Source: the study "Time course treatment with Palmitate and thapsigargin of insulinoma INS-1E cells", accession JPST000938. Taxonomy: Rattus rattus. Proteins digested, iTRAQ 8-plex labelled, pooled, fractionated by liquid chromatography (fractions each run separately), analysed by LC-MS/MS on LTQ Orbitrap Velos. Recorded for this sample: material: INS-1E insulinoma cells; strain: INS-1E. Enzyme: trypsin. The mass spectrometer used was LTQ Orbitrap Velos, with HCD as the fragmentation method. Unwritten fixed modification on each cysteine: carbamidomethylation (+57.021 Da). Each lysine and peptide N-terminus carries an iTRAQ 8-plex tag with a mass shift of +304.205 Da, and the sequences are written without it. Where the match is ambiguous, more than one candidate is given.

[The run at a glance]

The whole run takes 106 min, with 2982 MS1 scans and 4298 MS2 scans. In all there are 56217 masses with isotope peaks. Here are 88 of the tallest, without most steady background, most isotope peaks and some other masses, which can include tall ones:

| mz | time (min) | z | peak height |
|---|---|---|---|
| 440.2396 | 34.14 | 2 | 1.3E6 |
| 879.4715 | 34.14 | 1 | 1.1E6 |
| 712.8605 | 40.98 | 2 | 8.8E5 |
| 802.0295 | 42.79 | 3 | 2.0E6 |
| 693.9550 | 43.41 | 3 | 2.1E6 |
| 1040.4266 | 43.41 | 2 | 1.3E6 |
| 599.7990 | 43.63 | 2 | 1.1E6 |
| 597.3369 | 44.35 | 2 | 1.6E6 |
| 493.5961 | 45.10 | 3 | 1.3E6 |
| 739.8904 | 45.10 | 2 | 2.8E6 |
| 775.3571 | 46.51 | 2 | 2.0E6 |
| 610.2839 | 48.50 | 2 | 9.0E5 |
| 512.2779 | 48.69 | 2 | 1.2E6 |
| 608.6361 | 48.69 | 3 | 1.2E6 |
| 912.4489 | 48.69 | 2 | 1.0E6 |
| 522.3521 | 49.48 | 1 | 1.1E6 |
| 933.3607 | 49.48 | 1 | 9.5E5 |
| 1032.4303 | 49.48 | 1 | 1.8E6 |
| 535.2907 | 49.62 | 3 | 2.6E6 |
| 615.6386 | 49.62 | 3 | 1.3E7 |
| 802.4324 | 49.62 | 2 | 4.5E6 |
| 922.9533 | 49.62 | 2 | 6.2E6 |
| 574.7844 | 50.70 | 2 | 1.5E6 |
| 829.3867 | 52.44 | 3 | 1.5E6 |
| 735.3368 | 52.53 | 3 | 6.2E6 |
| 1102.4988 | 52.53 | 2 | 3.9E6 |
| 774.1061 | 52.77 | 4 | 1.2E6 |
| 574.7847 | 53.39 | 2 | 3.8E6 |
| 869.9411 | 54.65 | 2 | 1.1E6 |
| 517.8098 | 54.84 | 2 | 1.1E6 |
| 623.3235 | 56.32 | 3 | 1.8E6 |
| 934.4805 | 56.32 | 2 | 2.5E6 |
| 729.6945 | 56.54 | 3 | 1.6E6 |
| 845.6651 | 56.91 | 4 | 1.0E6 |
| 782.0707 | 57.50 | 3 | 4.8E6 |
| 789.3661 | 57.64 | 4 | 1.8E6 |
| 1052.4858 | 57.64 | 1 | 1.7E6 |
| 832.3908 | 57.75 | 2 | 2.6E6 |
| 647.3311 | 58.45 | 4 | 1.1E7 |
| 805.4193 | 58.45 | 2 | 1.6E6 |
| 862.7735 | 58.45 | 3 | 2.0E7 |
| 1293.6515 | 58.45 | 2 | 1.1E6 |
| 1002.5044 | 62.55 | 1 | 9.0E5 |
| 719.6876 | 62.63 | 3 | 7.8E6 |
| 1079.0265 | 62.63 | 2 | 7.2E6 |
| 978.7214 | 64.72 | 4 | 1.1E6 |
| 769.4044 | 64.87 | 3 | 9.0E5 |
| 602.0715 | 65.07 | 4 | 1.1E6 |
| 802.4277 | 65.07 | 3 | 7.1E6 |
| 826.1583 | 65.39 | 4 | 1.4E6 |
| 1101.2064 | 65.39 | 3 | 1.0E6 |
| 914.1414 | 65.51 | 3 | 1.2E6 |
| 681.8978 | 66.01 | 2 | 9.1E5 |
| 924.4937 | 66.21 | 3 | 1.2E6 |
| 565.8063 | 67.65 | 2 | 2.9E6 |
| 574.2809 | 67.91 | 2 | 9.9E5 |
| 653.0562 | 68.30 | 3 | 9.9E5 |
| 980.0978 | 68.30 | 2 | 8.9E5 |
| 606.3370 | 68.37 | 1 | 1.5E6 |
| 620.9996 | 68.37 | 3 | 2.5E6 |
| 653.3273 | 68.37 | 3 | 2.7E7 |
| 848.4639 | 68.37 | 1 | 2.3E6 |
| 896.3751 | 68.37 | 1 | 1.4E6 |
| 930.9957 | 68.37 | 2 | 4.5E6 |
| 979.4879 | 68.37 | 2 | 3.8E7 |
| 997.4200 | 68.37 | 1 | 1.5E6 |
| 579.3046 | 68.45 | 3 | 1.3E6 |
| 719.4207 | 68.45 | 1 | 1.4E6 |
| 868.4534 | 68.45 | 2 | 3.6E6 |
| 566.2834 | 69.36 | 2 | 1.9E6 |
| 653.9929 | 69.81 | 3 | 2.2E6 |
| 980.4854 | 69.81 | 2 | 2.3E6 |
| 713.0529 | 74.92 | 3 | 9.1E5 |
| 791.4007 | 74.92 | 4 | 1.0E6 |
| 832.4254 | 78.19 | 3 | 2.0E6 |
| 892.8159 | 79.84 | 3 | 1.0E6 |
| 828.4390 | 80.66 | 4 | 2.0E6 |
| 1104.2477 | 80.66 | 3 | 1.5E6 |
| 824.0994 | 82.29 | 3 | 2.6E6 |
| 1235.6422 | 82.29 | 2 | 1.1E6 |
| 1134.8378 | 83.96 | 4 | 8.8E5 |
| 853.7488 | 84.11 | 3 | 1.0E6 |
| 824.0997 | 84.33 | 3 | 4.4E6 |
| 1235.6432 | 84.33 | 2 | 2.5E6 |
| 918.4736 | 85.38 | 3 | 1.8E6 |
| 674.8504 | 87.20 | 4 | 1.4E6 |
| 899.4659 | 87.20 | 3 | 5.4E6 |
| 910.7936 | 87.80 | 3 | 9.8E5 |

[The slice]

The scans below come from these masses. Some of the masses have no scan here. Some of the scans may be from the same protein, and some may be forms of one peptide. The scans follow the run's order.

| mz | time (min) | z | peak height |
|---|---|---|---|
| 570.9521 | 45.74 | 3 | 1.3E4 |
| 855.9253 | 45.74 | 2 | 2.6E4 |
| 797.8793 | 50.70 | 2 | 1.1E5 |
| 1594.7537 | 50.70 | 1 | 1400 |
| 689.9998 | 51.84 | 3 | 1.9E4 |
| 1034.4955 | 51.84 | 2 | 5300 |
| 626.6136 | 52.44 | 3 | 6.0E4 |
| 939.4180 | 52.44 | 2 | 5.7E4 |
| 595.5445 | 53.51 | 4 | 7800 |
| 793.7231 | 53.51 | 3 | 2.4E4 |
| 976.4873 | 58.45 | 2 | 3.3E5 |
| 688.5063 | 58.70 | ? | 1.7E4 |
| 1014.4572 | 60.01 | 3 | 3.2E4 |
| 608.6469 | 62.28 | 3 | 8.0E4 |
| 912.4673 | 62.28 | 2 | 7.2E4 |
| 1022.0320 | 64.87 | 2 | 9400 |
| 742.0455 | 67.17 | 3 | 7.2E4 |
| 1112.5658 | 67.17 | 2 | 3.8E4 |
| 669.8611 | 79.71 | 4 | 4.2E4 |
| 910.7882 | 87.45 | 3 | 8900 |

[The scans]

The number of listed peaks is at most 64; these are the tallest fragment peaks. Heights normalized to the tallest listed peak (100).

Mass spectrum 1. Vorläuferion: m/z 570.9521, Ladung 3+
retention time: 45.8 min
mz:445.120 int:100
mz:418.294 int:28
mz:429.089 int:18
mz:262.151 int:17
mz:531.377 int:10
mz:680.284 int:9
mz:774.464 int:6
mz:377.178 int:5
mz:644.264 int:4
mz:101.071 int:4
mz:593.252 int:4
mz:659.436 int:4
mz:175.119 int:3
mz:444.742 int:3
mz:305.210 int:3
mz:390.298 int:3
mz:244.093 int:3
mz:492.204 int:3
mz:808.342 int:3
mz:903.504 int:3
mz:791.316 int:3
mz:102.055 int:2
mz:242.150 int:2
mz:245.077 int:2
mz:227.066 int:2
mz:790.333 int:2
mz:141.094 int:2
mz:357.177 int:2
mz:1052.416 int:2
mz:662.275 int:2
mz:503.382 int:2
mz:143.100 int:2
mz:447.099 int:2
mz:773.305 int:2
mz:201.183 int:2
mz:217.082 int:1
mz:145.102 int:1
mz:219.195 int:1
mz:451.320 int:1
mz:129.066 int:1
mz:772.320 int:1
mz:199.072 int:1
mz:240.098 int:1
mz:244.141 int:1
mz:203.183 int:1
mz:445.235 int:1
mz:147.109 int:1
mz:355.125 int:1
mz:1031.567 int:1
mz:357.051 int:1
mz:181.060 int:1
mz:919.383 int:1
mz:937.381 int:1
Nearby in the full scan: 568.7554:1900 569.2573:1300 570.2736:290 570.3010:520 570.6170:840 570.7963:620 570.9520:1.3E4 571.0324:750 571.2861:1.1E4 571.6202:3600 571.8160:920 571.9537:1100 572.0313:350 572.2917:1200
Matched peaks: y(1) (175.119) | y(2) (262.151) | y(3) (377.178) | y(4) (492.204) | y(5) (593.252) | y(6) (680.284) | y(7) (808.342) | y(8) (937.381) | y(9) (1052.416) | b(1) (418.294) | b(2) (531.377) | b(3) (659.436) | b(4) (774.464) | b(5) (903.504) | b(6) (1031.567) | y(2)-18 (244.141) | y(6)-18 (662.275) | y(7)-18 (790.333) | y(7)-17 (791.316) | y(8)-18 (919.383) | a(1) (390.298) | a(2) (503.382) | internal LQD (357.177) | Imm-Q (101.071) | Imm-E (102.055) | cleaved tag (305.210)
Suggested sequence: LLQDEQSTDDSR (0.99)
From: Coiled coil domain containing 88A (Ccdc88a, A0ABK0LW68, Rattus norvegicus)

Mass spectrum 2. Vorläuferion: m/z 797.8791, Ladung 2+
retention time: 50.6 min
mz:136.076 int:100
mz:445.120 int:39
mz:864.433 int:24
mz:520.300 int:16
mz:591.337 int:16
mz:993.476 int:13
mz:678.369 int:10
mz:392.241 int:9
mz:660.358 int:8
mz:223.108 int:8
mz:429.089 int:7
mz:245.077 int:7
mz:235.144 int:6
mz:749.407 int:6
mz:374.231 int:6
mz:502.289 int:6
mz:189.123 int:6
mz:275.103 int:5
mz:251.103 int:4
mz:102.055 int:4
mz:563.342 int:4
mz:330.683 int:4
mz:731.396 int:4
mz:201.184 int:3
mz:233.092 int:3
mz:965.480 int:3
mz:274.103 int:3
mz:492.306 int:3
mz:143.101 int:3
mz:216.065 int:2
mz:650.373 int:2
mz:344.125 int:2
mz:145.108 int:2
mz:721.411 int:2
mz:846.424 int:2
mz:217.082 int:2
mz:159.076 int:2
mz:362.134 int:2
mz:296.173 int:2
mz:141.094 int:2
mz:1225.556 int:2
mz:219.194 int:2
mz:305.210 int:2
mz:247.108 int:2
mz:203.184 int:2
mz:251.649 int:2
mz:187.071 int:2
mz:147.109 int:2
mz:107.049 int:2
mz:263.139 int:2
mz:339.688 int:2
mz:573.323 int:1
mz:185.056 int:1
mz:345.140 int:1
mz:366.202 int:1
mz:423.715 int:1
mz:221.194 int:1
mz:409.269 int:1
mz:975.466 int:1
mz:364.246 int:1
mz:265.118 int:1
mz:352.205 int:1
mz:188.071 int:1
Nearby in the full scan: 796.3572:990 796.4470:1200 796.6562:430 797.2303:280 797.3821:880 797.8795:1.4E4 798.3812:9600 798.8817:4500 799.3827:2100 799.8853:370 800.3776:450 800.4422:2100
Matched peaks: y(2) (189.123) | b(1) (392.241) | b(2) (520.300) | b(3) (591.337) | b(4) (678.369) | b(5) (749.407) | b(6) (864.433) | b(7) (993.476) | b(2)-18 (502.289) | b(3)-18 (573.323) | b(4)-18 (660.358) | b(5)-18 (731.396) | b(6)-18 (846.424) | b(7)-18 (975.466) | b(9)-18 (1225.556) | a(1) (364.246) | a(2) (492.306) | a(3) (563.342) | a(4) (650.373) | a(5) (721.411) | a(7) (965.480) | internal AS (159.076) | internal AD (187.071) | internal DE-28 (217.082) | internal YS-28 (223.108) | internal YS-18 (233.092) | internal YV-28 (235.144) | internal DE (245.077) | internal YS (251.103) | internal YV (263.139) | internal SAD (274.103) | internal ASAD (345.140) | Imm-E (102.055) | Imm-Y (136.076) | cleaved tag (305.210)
Suggested sequence: SQASADEYSYVA (0.99)
From: Cullin 2 (Cul2, D4A0H4, Rattus norvegicus)

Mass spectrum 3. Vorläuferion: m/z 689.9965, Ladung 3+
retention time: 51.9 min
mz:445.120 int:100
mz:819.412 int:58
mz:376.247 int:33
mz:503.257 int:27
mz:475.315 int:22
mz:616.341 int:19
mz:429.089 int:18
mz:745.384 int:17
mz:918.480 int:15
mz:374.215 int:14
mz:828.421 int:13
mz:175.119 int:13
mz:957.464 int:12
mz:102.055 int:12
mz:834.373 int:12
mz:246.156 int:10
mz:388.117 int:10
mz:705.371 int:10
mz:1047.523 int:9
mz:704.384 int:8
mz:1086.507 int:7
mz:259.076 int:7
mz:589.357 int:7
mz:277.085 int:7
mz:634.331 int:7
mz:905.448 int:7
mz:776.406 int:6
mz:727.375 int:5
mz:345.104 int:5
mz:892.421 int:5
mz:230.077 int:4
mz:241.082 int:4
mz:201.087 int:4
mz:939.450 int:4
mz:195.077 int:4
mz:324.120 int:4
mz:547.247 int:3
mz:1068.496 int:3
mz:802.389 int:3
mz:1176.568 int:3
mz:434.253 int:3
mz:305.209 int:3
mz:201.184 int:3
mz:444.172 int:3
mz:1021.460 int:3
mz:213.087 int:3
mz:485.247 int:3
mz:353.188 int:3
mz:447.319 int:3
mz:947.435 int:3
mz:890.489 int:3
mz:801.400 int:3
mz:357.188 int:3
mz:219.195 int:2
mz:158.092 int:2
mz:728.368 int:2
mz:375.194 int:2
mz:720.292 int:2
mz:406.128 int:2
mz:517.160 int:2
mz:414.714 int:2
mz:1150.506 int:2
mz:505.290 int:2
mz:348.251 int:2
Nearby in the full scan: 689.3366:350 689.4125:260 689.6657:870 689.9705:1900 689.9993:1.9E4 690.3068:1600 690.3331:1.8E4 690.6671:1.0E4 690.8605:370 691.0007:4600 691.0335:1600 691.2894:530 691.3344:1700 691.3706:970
Matched peaks: y(1) (175.119) | y(2) (246.156) | y(3) (374.215) | y(4) (503.257) | y(5) (616.341) | y(6) (745.384) | y(7) (892.421) | y(8) (1021.460) | y(9) (1150.506) | b(1) (376.247) | b(2) (475.315) | b(3) (589.357) | b(4) (704.384) | b(5) (819.412) | b(6) (918.480) | b(7) (1047.523) | b(8) (1176.568) | y(1)-17 (158.092) | y(3)-17 (357.188) | y(4)-18 (485.247) | y(6)-18 (727.375) | y(7)-64 (828.421) | y(8)-64 (957.464) | y(9)-64 (1086.507) | b(5)-18 (801.400) | b(5)-17 (802.389) | a(1) (348.251) | a(2) (447.319) | a(6) (890.489) | internal ND (230.077) | internal EM(ox)-18 (259.076) | internal EM(ox) (277.085) | internal NDD (345.104) | internal EEM(ox)-18 (388.117) | internal EEM(ox) (406.128) | internal VNDD (444.172) | Imm-E (102.055) | cleaved tag (305.209) | y(6)-18 13C (728.368)
Suggested sequence: AVNDDVEEM(ox)EIEQAR (0.99)
From: Bromodomain adjacent to zinc finger domain protein 1A (Baz1a, F1M4U9, Rattus norvegicus)

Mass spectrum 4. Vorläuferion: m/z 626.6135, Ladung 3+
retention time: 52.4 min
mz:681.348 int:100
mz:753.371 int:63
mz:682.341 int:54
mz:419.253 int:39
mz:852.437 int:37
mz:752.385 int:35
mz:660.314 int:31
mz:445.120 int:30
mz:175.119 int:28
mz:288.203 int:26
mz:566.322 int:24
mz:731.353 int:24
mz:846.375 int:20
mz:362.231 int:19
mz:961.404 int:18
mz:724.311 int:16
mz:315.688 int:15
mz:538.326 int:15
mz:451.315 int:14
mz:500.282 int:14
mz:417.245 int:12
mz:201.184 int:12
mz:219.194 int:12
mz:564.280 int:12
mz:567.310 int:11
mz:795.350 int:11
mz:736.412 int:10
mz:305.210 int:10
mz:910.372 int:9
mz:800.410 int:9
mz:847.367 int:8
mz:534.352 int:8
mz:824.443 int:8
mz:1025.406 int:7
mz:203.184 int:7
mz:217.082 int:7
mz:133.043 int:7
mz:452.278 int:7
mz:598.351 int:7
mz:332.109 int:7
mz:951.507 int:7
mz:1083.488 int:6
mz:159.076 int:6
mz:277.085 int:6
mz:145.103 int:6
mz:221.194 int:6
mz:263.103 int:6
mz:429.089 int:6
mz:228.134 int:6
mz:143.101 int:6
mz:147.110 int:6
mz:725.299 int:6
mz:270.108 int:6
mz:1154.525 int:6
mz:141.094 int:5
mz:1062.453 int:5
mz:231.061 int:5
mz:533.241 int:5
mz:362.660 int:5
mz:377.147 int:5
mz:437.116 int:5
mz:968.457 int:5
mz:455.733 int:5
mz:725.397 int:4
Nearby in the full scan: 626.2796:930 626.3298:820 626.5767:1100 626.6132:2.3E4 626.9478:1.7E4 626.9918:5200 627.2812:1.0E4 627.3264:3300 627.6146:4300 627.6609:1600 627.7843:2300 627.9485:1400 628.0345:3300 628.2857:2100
Matched peaks: y(1) (175.119) | y(2) (288.203) | y(3) (417.245) | y(4) (564.280) | y(5) (724.311) | y(5)^2+ (362.660) | y(6) (795.350) | y(7) (910.372) | y(8) (1025.406) | b(1) (362.231) | b(2) (419.253) | b(3) (566.322) | b(4) (681.348) | b(5) (752.385) | b(7) (968.457) | b(8) (1083.488) | b(9) (1154.525) | y(4)-64 (500.282) | y(5)-64 (660.314) | y(6)-64 (731.353) | y(7)-64 (846.375) | y(8)-64 (961.404) | y(9)-64 (1062.453) | a(3) (538.326) | internal TD (217.082) | internal DD (231.061) | internal FD (263.103) | internal M(ox)E (277.085) | internal TDD (332.109) | internal CM(ox)E (437.116) | Imm-C(cam) (133.043) | cleaved tag (305.210) | b(4) 13C (682.341) | y(7)-64 13C (847.367)
Suggested sequence: GGFDATDDACM(ox)ELR (0.99)
From: Bromodomain adjacent to zinc finger domain protein 1A (Baz1a, F1M4U9, Rattus norvegicus)

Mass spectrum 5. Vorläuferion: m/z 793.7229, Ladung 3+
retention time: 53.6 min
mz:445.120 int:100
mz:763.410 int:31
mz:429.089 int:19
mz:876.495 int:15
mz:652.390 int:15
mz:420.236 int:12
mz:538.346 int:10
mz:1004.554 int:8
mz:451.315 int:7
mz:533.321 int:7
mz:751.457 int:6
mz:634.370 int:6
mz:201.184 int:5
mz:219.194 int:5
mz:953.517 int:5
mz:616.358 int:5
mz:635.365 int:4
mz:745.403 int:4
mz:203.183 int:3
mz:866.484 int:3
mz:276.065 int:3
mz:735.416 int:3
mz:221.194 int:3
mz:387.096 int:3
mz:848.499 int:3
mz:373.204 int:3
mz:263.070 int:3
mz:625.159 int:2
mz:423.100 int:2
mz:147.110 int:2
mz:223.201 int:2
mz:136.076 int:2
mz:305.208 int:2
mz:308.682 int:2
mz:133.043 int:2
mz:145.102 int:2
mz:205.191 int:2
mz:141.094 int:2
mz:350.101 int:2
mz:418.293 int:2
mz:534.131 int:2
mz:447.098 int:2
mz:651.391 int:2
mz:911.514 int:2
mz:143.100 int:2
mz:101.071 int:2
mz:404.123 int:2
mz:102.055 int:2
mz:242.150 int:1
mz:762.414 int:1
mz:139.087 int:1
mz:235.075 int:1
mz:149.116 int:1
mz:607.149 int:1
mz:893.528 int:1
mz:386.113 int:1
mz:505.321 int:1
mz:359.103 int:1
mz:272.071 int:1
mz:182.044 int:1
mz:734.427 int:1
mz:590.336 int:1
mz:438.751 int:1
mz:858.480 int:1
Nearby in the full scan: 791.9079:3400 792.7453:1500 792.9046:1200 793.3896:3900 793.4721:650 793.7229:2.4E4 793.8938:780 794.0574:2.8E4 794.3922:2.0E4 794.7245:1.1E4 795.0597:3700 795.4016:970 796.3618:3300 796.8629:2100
Matched peaks: y(1) (451.315) | y(2) (538.346) | y(3) (652.390) | y(4) (751.457) | y(5) (866.484) | y(6) (953.517) | b(1) (420.236) | b(2) (533.321) | b(3) (634.370) | b(4) (763.410) | b(5) (876.495) | b(6) (1004.554) | y(3)-17 (635.365) | y(4)-17 (734.427) | b(3)-18 (616.358) | b(4)-18 (745.403) | b(5)-18 (858.480) | a(2) (505.321) | a(4) (735.416) | a(5) (848.499) | internal M(ox)S (235.075) | internal IQ (242.150) | internal DM(ox) (263.070) | internal CD (276.065) | internal DM(ox)S (350.101) | internal QCD (404.123) | internal CDM(ox) (423.100) | Imm-Q (101.071) | Imm-E (102.055) | Imm-C(cam) (133.043) | cleaved tag (305.208)
Suggested sequence: DLTEIQCDM(ox)SDVNSK (0.99)
From: Microtubule-actin cross-linking factor 1 (Macf1, D3ZHV2, Rattus norvegicus)

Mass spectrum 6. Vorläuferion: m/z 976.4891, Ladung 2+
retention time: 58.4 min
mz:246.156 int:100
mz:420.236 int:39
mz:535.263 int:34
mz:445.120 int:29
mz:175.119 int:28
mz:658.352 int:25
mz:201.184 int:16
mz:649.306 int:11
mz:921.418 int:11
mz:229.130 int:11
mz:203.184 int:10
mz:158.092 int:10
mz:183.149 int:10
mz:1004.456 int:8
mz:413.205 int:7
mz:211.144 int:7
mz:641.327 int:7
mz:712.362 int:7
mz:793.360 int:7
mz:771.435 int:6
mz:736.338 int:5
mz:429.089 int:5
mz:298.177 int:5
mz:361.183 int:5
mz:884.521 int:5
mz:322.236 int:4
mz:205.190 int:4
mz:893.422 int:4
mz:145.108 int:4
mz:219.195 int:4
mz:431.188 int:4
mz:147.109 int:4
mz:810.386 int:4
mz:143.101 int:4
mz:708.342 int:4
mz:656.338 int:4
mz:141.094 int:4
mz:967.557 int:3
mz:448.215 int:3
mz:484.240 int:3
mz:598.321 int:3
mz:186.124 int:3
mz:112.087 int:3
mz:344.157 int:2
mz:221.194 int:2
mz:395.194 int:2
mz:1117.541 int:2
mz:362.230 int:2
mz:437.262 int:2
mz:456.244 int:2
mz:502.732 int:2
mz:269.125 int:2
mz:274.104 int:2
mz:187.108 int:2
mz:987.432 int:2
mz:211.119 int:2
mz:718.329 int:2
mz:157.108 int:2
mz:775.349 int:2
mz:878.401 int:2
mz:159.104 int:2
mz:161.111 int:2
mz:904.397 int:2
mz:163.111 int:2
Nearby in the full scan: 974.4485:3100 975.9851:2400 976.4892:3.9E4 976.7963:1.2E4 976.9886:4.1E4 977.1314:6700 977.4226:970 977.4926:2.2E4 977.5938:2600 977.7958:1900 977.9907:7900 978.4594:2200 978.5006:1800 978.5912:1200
Matched peaks: y(1) (175.119) | y(2) (246.156) | y(3) (361.183) | y(4) (448.215) | y(6) (658.352) | y(7) (771.435) | y(8) (884.521) | b(1) (420.236) | b(2) (535.263) | b(3) (649.306) | b(4) (736.338) | b(5) (793.360) | b(6) (921.418) | y(1)-18 (157.108) | y(1)-17 (158.092) | y(2)-17 (229.130) | y(3)-17 (344.157) | y(4)-17 (431.188) | y(6)-17 (641.327) | y(9)-64 (967.557) | b(4)-18 (718.329) | b(5)-18 (775.349) | b(6)-17 (904.397) | b(7)-64 (1004.456) | b(8)-64 (1117.541) | a(4) (708.342) | a(6) (893.422) | internal LP-28 (183.149) | internal LP (211.144) | internal SDA (274.104) | internal PLS (298.177) | internal PLSD (413.205) | internal PLSDA (484.240) | Imm-R-17 (112.087)
Suggested sequence: DDNSGQM(ox)LLPLSDAR (0.99)
From: Plectin (Plec, P30427, Rattus norvegicus)

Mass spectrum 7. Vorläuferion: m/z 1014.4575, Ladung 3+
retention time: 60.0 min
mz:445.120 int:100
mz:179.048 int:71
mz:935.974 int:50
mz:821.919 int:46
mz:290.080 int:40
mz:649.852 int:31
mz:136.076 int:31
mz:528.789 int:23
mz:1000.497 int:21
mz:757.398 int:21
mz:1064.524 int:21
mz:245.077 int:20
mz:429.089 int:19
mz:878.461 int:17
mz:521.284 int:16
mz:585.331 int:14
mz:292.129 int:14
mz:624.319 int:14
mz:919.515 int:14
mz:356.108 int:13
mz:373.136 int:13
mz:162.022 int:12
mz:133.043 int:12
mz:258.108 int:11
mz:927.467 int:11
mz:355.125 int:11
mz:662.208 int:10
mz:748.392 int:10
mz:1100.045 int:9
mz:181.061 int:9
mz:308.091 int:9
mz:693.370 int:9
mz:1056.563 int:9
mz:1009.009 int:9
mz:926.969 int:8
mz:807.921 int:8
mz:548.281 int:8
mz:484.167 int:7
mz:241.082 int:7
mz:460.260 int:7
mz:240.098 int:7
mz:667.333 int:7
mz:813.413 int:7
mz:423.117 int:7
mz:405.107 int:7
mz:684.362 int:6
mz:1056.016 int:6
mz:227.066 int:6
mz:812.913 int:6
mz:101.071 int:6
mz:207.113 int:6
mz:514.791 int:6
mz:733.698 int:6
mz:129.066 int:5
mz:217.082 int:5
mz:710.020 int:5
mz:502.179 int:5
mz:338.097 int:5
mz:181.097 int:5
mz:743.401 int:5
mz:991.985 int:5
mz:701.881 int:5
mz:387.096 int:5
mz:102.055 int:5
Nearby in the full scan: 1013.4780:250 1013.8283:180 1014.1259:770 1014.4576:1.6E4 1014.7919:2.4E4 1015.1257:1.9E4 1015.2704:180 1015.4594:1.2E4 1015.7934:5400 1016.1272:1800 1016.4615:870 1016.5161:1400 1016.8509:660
Matched peaks: y(1) (179.048) | y(2) (308.091) | y(3) (423.117) | b(2) (521.284) | b(5) (919.515) | b(5)^2+ (460.260) | b(6) (1056.563) | b(6)^2+ (528.789) | b(7)^2+ (585.331) | b(8)^2+ (649.852) | b(9)^2+ (693.370) | b(10)^2+ (757.398) | b(11)^2+ (821.919) | b(12)^2+ (878.461) | b(13)^2+ (935.974) | b(14)^2+ (1000.497) | b(15)^2+ (1064.524) | b(16)^2+ (1100.045) | y(2)-18 (290.080) | y(3)-18 (405.107) | y(5)-18 (662.208) | b(9)-18^2+ (684.362) | b(10)-18^2+ (748.392) | b(11)-18^2+ (812.913) | b(11)-17^2+ (813.413) | b(13)-18^2+ (926.969) | b(13)-17^2+ (927.467) | b(14)-17^2+ (991.985) | b(15)-17^2+ (1056.016) | internal ES (217.082) | internal DE-18 (227.066) | internal QE-18 (240.098) | internal DE (245.077) | internal QE (258.108) | internal YQ (292.129) | internal DEQ-18 (355.125) | internal DEQ (373.136) | internal QEDE (502.179) | Imm-Q (101.071) | Imm-E (102.055) | Imm-C(cam) (133.043) | Imm-Y (136.076)
Suggested sequence: TDRLEHLESQELDEQAYQEDEC (0.99)
From: Transcription factor ETV6 (Etv6, Q3KRD1, Rattus norvegicus)

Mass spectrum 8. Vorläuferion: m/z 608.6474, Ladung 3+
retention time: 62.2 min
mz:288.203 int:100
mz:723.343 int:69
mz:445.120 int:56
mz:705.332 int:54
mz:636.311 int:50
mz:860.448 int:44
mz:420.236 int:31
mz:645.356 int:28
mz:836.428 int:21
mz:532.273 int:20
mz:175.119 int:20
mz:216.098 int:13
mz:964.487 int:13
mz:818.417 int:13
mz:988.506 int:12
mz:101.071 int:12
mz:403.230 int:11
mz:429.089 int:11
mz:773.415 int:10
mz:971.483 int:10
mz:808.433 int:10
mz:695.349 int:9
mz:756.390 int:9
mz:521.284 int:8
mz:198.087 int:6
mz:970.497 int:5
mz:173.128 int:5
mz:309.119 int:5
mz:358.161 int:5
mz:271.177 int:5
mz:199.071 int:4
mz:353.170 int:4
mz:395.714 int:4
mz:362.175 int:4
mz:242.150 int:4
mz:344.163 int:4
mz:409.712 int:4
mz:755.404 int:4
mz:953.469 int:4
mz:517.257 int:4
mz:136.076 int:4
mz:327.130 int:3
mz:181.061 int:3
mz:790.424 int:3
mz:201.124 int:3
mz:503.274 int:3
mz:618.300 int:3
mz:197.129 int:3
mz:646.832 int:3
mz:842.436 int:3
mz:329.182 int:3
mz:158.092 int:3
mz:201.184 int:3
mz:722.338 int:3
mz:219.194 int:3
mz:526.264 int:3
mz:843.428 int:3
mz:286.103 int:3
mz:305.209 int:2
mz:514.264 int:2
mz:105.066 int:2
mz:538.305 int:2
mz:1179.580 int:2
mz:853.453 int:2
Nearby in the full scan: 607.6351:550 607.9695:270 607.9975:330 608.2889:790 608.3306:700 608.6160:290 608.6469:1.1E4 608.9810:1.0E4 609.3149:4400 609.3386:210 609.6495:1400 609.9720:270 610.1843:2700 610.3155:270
Matched peaks: y(1) (175.119) | y(2) (288.203) | y(3) (403.230) | y(4) (532.273) | y(5) (645.356) | y(6) (773.415) | y(7) (860.448) | y(8) (988.506) | b(1) (420.236) | b(2) (521.284) | b(3) (636.311) | b(4) (723.343) | b(5) (836.428) | b(6) (964.487) | b(8) (1179.580) | y(1)-17 (158.092) | y(2)-17 (271.177) | y(4)-18 (514.264) | y(6)-18 (755.404) | y(6)-17 (756.390) | y(7)-18 (842.436) | y(7)-17 (843.428) | y(8)-18 (970.497) | y(8)-17 (971.483) | b(2)-18 (503.274) | b(3)-18 (618.300) | b(4)-18 (705.332) | b(5)-18 (818.417) | a(4) (695.349) | a(5) (808.433) | internal SL-28 (173.128) | internal QS-18 (198.087) | internal SL (201.124) | internal QS (216.098) | internal LQ (242.150) | internal SLQ (329.182) | internal IED (358.161) | Imm-Q (101.071) | cleaved tag (305.209)
Suggested sequence: DTDSLQSQIEDIR (0.99)
From: Microtubule-actin cross-linking factor 1 (Macf1, D3ZHV2, Rattus norvegicus)

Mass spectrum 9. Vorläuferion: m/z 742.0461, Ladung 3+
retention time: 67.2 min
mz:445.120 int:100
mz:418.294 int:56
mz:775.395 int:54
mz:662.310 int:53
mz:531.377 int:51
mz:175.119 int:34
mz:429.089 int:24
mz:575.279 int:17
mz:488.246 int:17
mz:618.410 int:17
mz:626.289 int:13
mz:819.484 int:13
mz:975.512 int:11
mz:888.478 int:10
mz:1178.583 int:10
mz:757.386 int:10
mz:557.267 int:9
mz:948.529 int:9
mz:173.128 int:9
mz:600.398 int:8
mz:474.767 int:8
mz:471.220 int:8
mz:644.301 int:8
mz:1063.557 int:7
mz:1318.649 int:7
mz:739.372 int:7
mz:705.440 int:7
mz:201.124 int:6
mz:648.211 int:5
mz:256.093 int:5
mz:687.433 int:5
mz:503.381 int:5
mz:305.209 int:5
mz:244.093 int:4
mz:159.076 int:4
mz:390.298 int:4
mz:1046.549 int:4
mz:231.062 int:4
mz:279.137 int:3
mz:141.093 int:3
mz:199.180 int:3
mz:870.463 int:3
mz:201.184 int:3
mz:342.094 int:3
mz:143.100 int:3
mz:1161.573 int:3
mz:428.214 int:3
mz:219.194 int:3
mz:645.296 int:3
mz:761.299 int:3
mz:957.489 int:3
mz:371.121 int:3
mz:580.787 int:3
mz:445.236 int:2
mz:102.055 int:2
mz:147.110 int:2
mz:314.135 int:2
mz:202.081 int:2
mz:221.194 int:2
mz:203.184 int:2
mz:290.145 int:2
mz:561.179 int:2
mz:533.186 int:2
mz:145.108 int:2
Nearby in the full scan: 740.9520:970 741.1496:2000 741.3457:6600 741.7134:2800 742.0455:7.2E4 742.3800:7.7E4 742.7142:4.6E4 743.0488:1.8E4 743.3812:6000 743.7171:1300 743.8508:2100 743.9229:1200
Matched peaks: y(1) (175.119) | y(2) (290.145) | y(4) (488.246) | y(5) (575.279) | y(6) (662.310) | y(7) (775.395) | y(8) (888.478) | y(9) (975.512) | y(10) (1046.549) | y(11) (1161.573) | b(1) (418.294) | b(2) (531.377) | b(3) (618.410) | b(4) (705.440) | b(5) (819.484) | b(6) (948.529) | b(7) (1063.557) | b(8) (1178.583) | y(4)-17 (471.220) | y(5)-18 (557.267) | y(5)-18^2+ (279.137) | y(6)-18 (644.301) | y(7)-18 (757.386) | y(8)-18 (870.463) | b(3)-18 (600.398) | b(4)-18 (687.433) | b(10)-18 (1318.649) | a(1) (390.298) | a(2) (503.381) | internal AS (159.076) | internal LS-28 (173.128) | internal LS (201.124) | internal SN (202.081) | internal DD (231.062) | internal NE (244.093) | internal PTD (314.135) | Imm-E (102.055) | cleaved tag (305.209) | y(6)-18 13C (645.296)
Suggested sequence: LLSSNEDDASILSSPTDR (0.99)
From: Mediator of RNA polymerase II transcription subunit 24 (Med24, Q4V8B3, Rattus norvegicus)

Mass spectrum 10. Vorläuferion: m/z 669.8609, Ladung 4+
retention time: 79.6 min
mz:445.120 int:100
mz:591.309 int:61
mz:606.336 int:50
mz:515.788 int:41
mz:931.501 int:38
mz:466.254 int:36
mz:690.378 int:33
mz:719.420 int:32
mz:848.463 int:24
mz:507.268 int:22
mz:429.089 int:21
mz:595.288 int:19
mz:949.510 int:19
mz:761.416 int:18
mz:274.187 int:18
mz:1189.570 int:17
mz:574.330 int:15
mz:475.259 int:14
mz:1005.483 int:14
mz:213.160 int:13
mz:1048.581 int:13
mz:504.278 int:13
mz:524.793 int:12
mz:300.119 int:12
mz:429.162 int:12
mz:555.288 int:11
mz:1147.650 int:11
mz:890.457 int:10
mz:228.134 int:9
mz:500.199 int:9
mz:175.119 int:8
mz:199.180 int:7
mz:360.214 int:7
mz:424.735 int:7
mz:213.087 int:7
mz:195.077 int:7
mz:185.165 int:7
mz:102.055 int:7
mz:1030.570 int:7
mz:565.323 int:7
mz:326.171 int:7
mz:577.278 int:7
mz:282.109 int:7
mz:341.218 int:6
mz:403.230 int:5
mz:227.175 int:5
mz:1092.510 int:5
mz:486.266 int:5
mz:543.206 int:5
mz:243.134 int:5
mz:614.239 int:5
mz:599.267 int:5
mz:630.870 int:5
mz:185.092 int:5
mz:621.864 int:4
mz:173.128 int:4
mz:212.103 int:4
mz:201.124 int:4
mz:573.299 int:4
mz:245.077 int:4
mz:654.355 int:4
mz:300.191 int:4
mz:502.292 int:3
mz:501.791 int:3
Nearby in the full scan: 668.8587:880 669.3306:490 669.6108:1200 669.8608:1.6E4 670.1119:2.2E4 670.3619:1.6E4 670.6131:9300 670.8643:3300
Matched peaks: y(1) (175.119) | y(2) (274.187) | y(3) (403.230) | y(4) (504.278) | y(5) (591.309) | y(6) (690.378) | y(7) (761.416) | y(8) (890.457) | y(9) (1005.483) | y(10) (1092.510) | y(11) (1189.570) | y(11)^2+ (595.288) | b(2) (507.268) | b(3) (606.336) | b(4) (719.420) | b(5) (848.463) | b(6) (949.510) | b(7) (1048.581) | b(8) (1147.650) | y(4)-18 (486.266) | y(5)-18 (573.299) | b(6)-18 (931.501) | b(7)-18 (1030.570) | internal TV-28 (173.128) | internal PS (185.092) | internal VL-28 (185.165) | internal LI-28 (199.180) | internal TV (201.124) | internal NP (212.103) | internal VL (213.160) | internal LI (227.175) | internal IN (228.134) | internal LE (243.134) | internal DE (245.077) | internal PSD-18 (282.109) | internal PSD (300.119) | internal TVV (300.191) | internal LIN (341.218) | internal PSDE (429.162) | internal PSDEA (500.199) | internal PSDEAV (599.267) | Imm-E (102.055)
Suggested sequence: SDVLETVVLINPSDEAVSTEVR (0.99)
From: Microtubule-associated protein 1B (Map1b, P15205, Rattus norvegicus)

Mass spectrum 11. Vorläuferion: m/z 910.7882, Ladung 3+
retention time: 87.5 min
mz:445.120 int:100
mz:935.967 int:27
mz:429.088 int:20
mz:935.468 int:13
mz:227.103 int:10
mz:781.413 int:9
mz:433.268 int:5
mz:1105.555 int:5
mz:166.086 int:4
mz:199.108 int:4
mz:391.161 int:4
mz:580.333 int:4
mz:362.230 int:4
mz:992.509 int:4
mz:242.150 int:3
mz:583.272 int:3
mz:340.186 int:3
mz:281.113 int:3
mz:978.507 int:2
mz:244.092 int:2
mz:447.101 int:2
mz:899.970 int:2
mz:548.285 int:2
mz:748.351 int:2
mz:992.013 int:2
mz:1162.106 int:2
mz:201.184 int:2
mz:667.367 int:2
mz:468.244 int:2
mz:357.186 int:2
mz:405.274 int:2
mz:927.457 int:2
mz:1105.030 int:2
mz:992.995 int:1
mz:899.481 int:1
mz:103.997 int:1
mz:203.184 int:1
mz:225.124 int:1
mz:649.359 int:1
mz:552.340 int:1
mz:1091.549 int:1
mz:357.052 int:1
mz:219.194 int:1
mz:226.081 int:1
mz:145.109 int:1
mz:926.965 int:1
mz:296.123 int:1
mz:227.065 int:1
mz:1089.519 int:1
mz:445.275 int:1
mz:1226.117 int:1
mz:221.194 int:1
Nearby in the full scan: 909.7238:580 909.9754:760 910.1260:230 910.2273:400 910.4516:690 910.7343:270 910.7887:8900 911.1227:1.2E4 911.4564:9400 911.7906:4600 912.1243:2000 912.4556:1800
Matched peaks: y(1) (166.086) | y(2) (281.113) | y(6) (748.351) | y(15)^2+ (926.965) | b(1) (362.230) | b(2) (433.268) | b(3) (580.333) | b(4) (667.367) | b(5) (781.413) | b(14)^2+ (935.468) | b(15)^2+ (992.013) | b(17)^2+ (1105.030) | y(3)-18 (391.161) | b(4)-18 (649.359) | a(2) (405.274) | a(3) (552.340) | internal IPE (340.186) | internal PELQ (468.244) | internal DLYR (548.285) | internal PELQD (583.272) | y(15)^2+ 13C (927.457) | b(14)^2+ 13C (935.967) | b(15)^2+ 13C (992.509) | b(15)^2+ 13C2 (992.995)
Suggested sequence: GAFSNPESLDLYRDIPELQDF (0.99)
From: Acetoacetyl-CoA synthetase (Aacs, Q9JMI1, Rattus norvegicus)

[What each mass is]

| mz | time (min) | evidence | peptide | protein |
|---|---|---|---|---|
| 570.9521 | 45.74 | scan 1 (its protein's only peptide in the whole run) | LLQDEQSTDDSR | Ccdc88a (rests on one peptide) |
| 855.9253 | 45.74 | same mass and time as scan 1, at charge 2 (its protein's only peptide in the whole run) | LLQDEQSTDDSR | Ccdc88a (rests on one peptide) |
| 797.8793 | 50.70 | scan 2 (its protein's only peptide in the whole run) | SQASADEYSYVA | Cul2 (rests on one peptide) |
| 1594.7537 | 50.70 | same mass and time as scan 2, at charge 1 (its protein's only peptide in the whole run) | SQASADEYSYVA | Cul2 (rests on one peptide) |
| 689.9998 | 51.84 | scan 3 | AVNDDVEEM(ox)EIEQAR | Baz1a |
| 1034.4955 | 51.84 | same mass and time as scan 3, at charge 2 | AVNDDVEEM(ox)EIEQAR | Baz1a |
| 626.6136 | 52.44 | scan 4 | GGFDATDDACM(ox)ELR | Baz1a |
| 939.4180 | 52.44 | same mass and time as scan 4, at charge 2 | GGFDATDDACM(ox)ELR | Baz1a |
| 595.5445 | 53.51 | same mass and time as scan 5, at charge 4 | DLTEIQCDM(ox)SDVNSK | Macf1 |
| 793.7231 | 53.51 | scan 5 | DLTEIQCDM(ox)SDVNSK | Macf1 |
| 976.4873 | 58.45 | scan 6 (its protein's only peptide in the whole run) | DDNSGQM(ox)LLPLSDAR | Plec (rests on one peptide) |
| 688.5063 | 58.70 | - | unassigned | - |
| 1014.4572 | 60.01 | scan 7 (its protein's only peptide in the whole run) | TDRLEHLESQELDEQAYQEDEC | Etv6 (rests on one peptide) |
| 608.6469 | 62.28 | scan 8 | DTDSLQSQIEDIR | Macf1 |
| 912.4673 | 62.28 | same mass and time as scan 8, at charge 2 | DTDSLQSQIEDIR | Macf1 |
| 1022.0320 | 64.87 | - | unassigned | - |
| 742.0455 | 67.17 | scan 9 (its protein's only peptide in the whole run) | LLSSNEDDASILSSPTDR | Med24 (rests on one peptide) |
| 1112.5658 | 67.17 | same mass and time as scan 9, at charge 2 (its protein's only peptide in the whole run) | LLSSNEDDASILSSPTDR | Med24 (rests on one peptide) |
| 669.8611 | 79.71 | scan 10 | SDVLETVVLINPSDEAVSTEVR | Map1b |
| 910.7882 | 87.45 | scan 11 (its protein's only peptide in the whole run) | GAFSNPESLDLYRDIPELQDF | Aacs (rests on one peptide) |

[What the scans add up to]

- Scans 3 and 4: 2 peptides of Bromodomain adjacent to zinc finger domain protein 1A (Baz1a, F1M4U9, Rattus norvegicus). These scans cover residues 577-590 and 1028-1042 of its 1553 residues.
- Scans 5 and 8: 2 peptides of Microtubule-actin cross-linking factor 1 (Macf1, D3ZHV2, Rattus norvegicus). These scans cover residues 2364-2378 and 3089-3101 of its 5430 residues.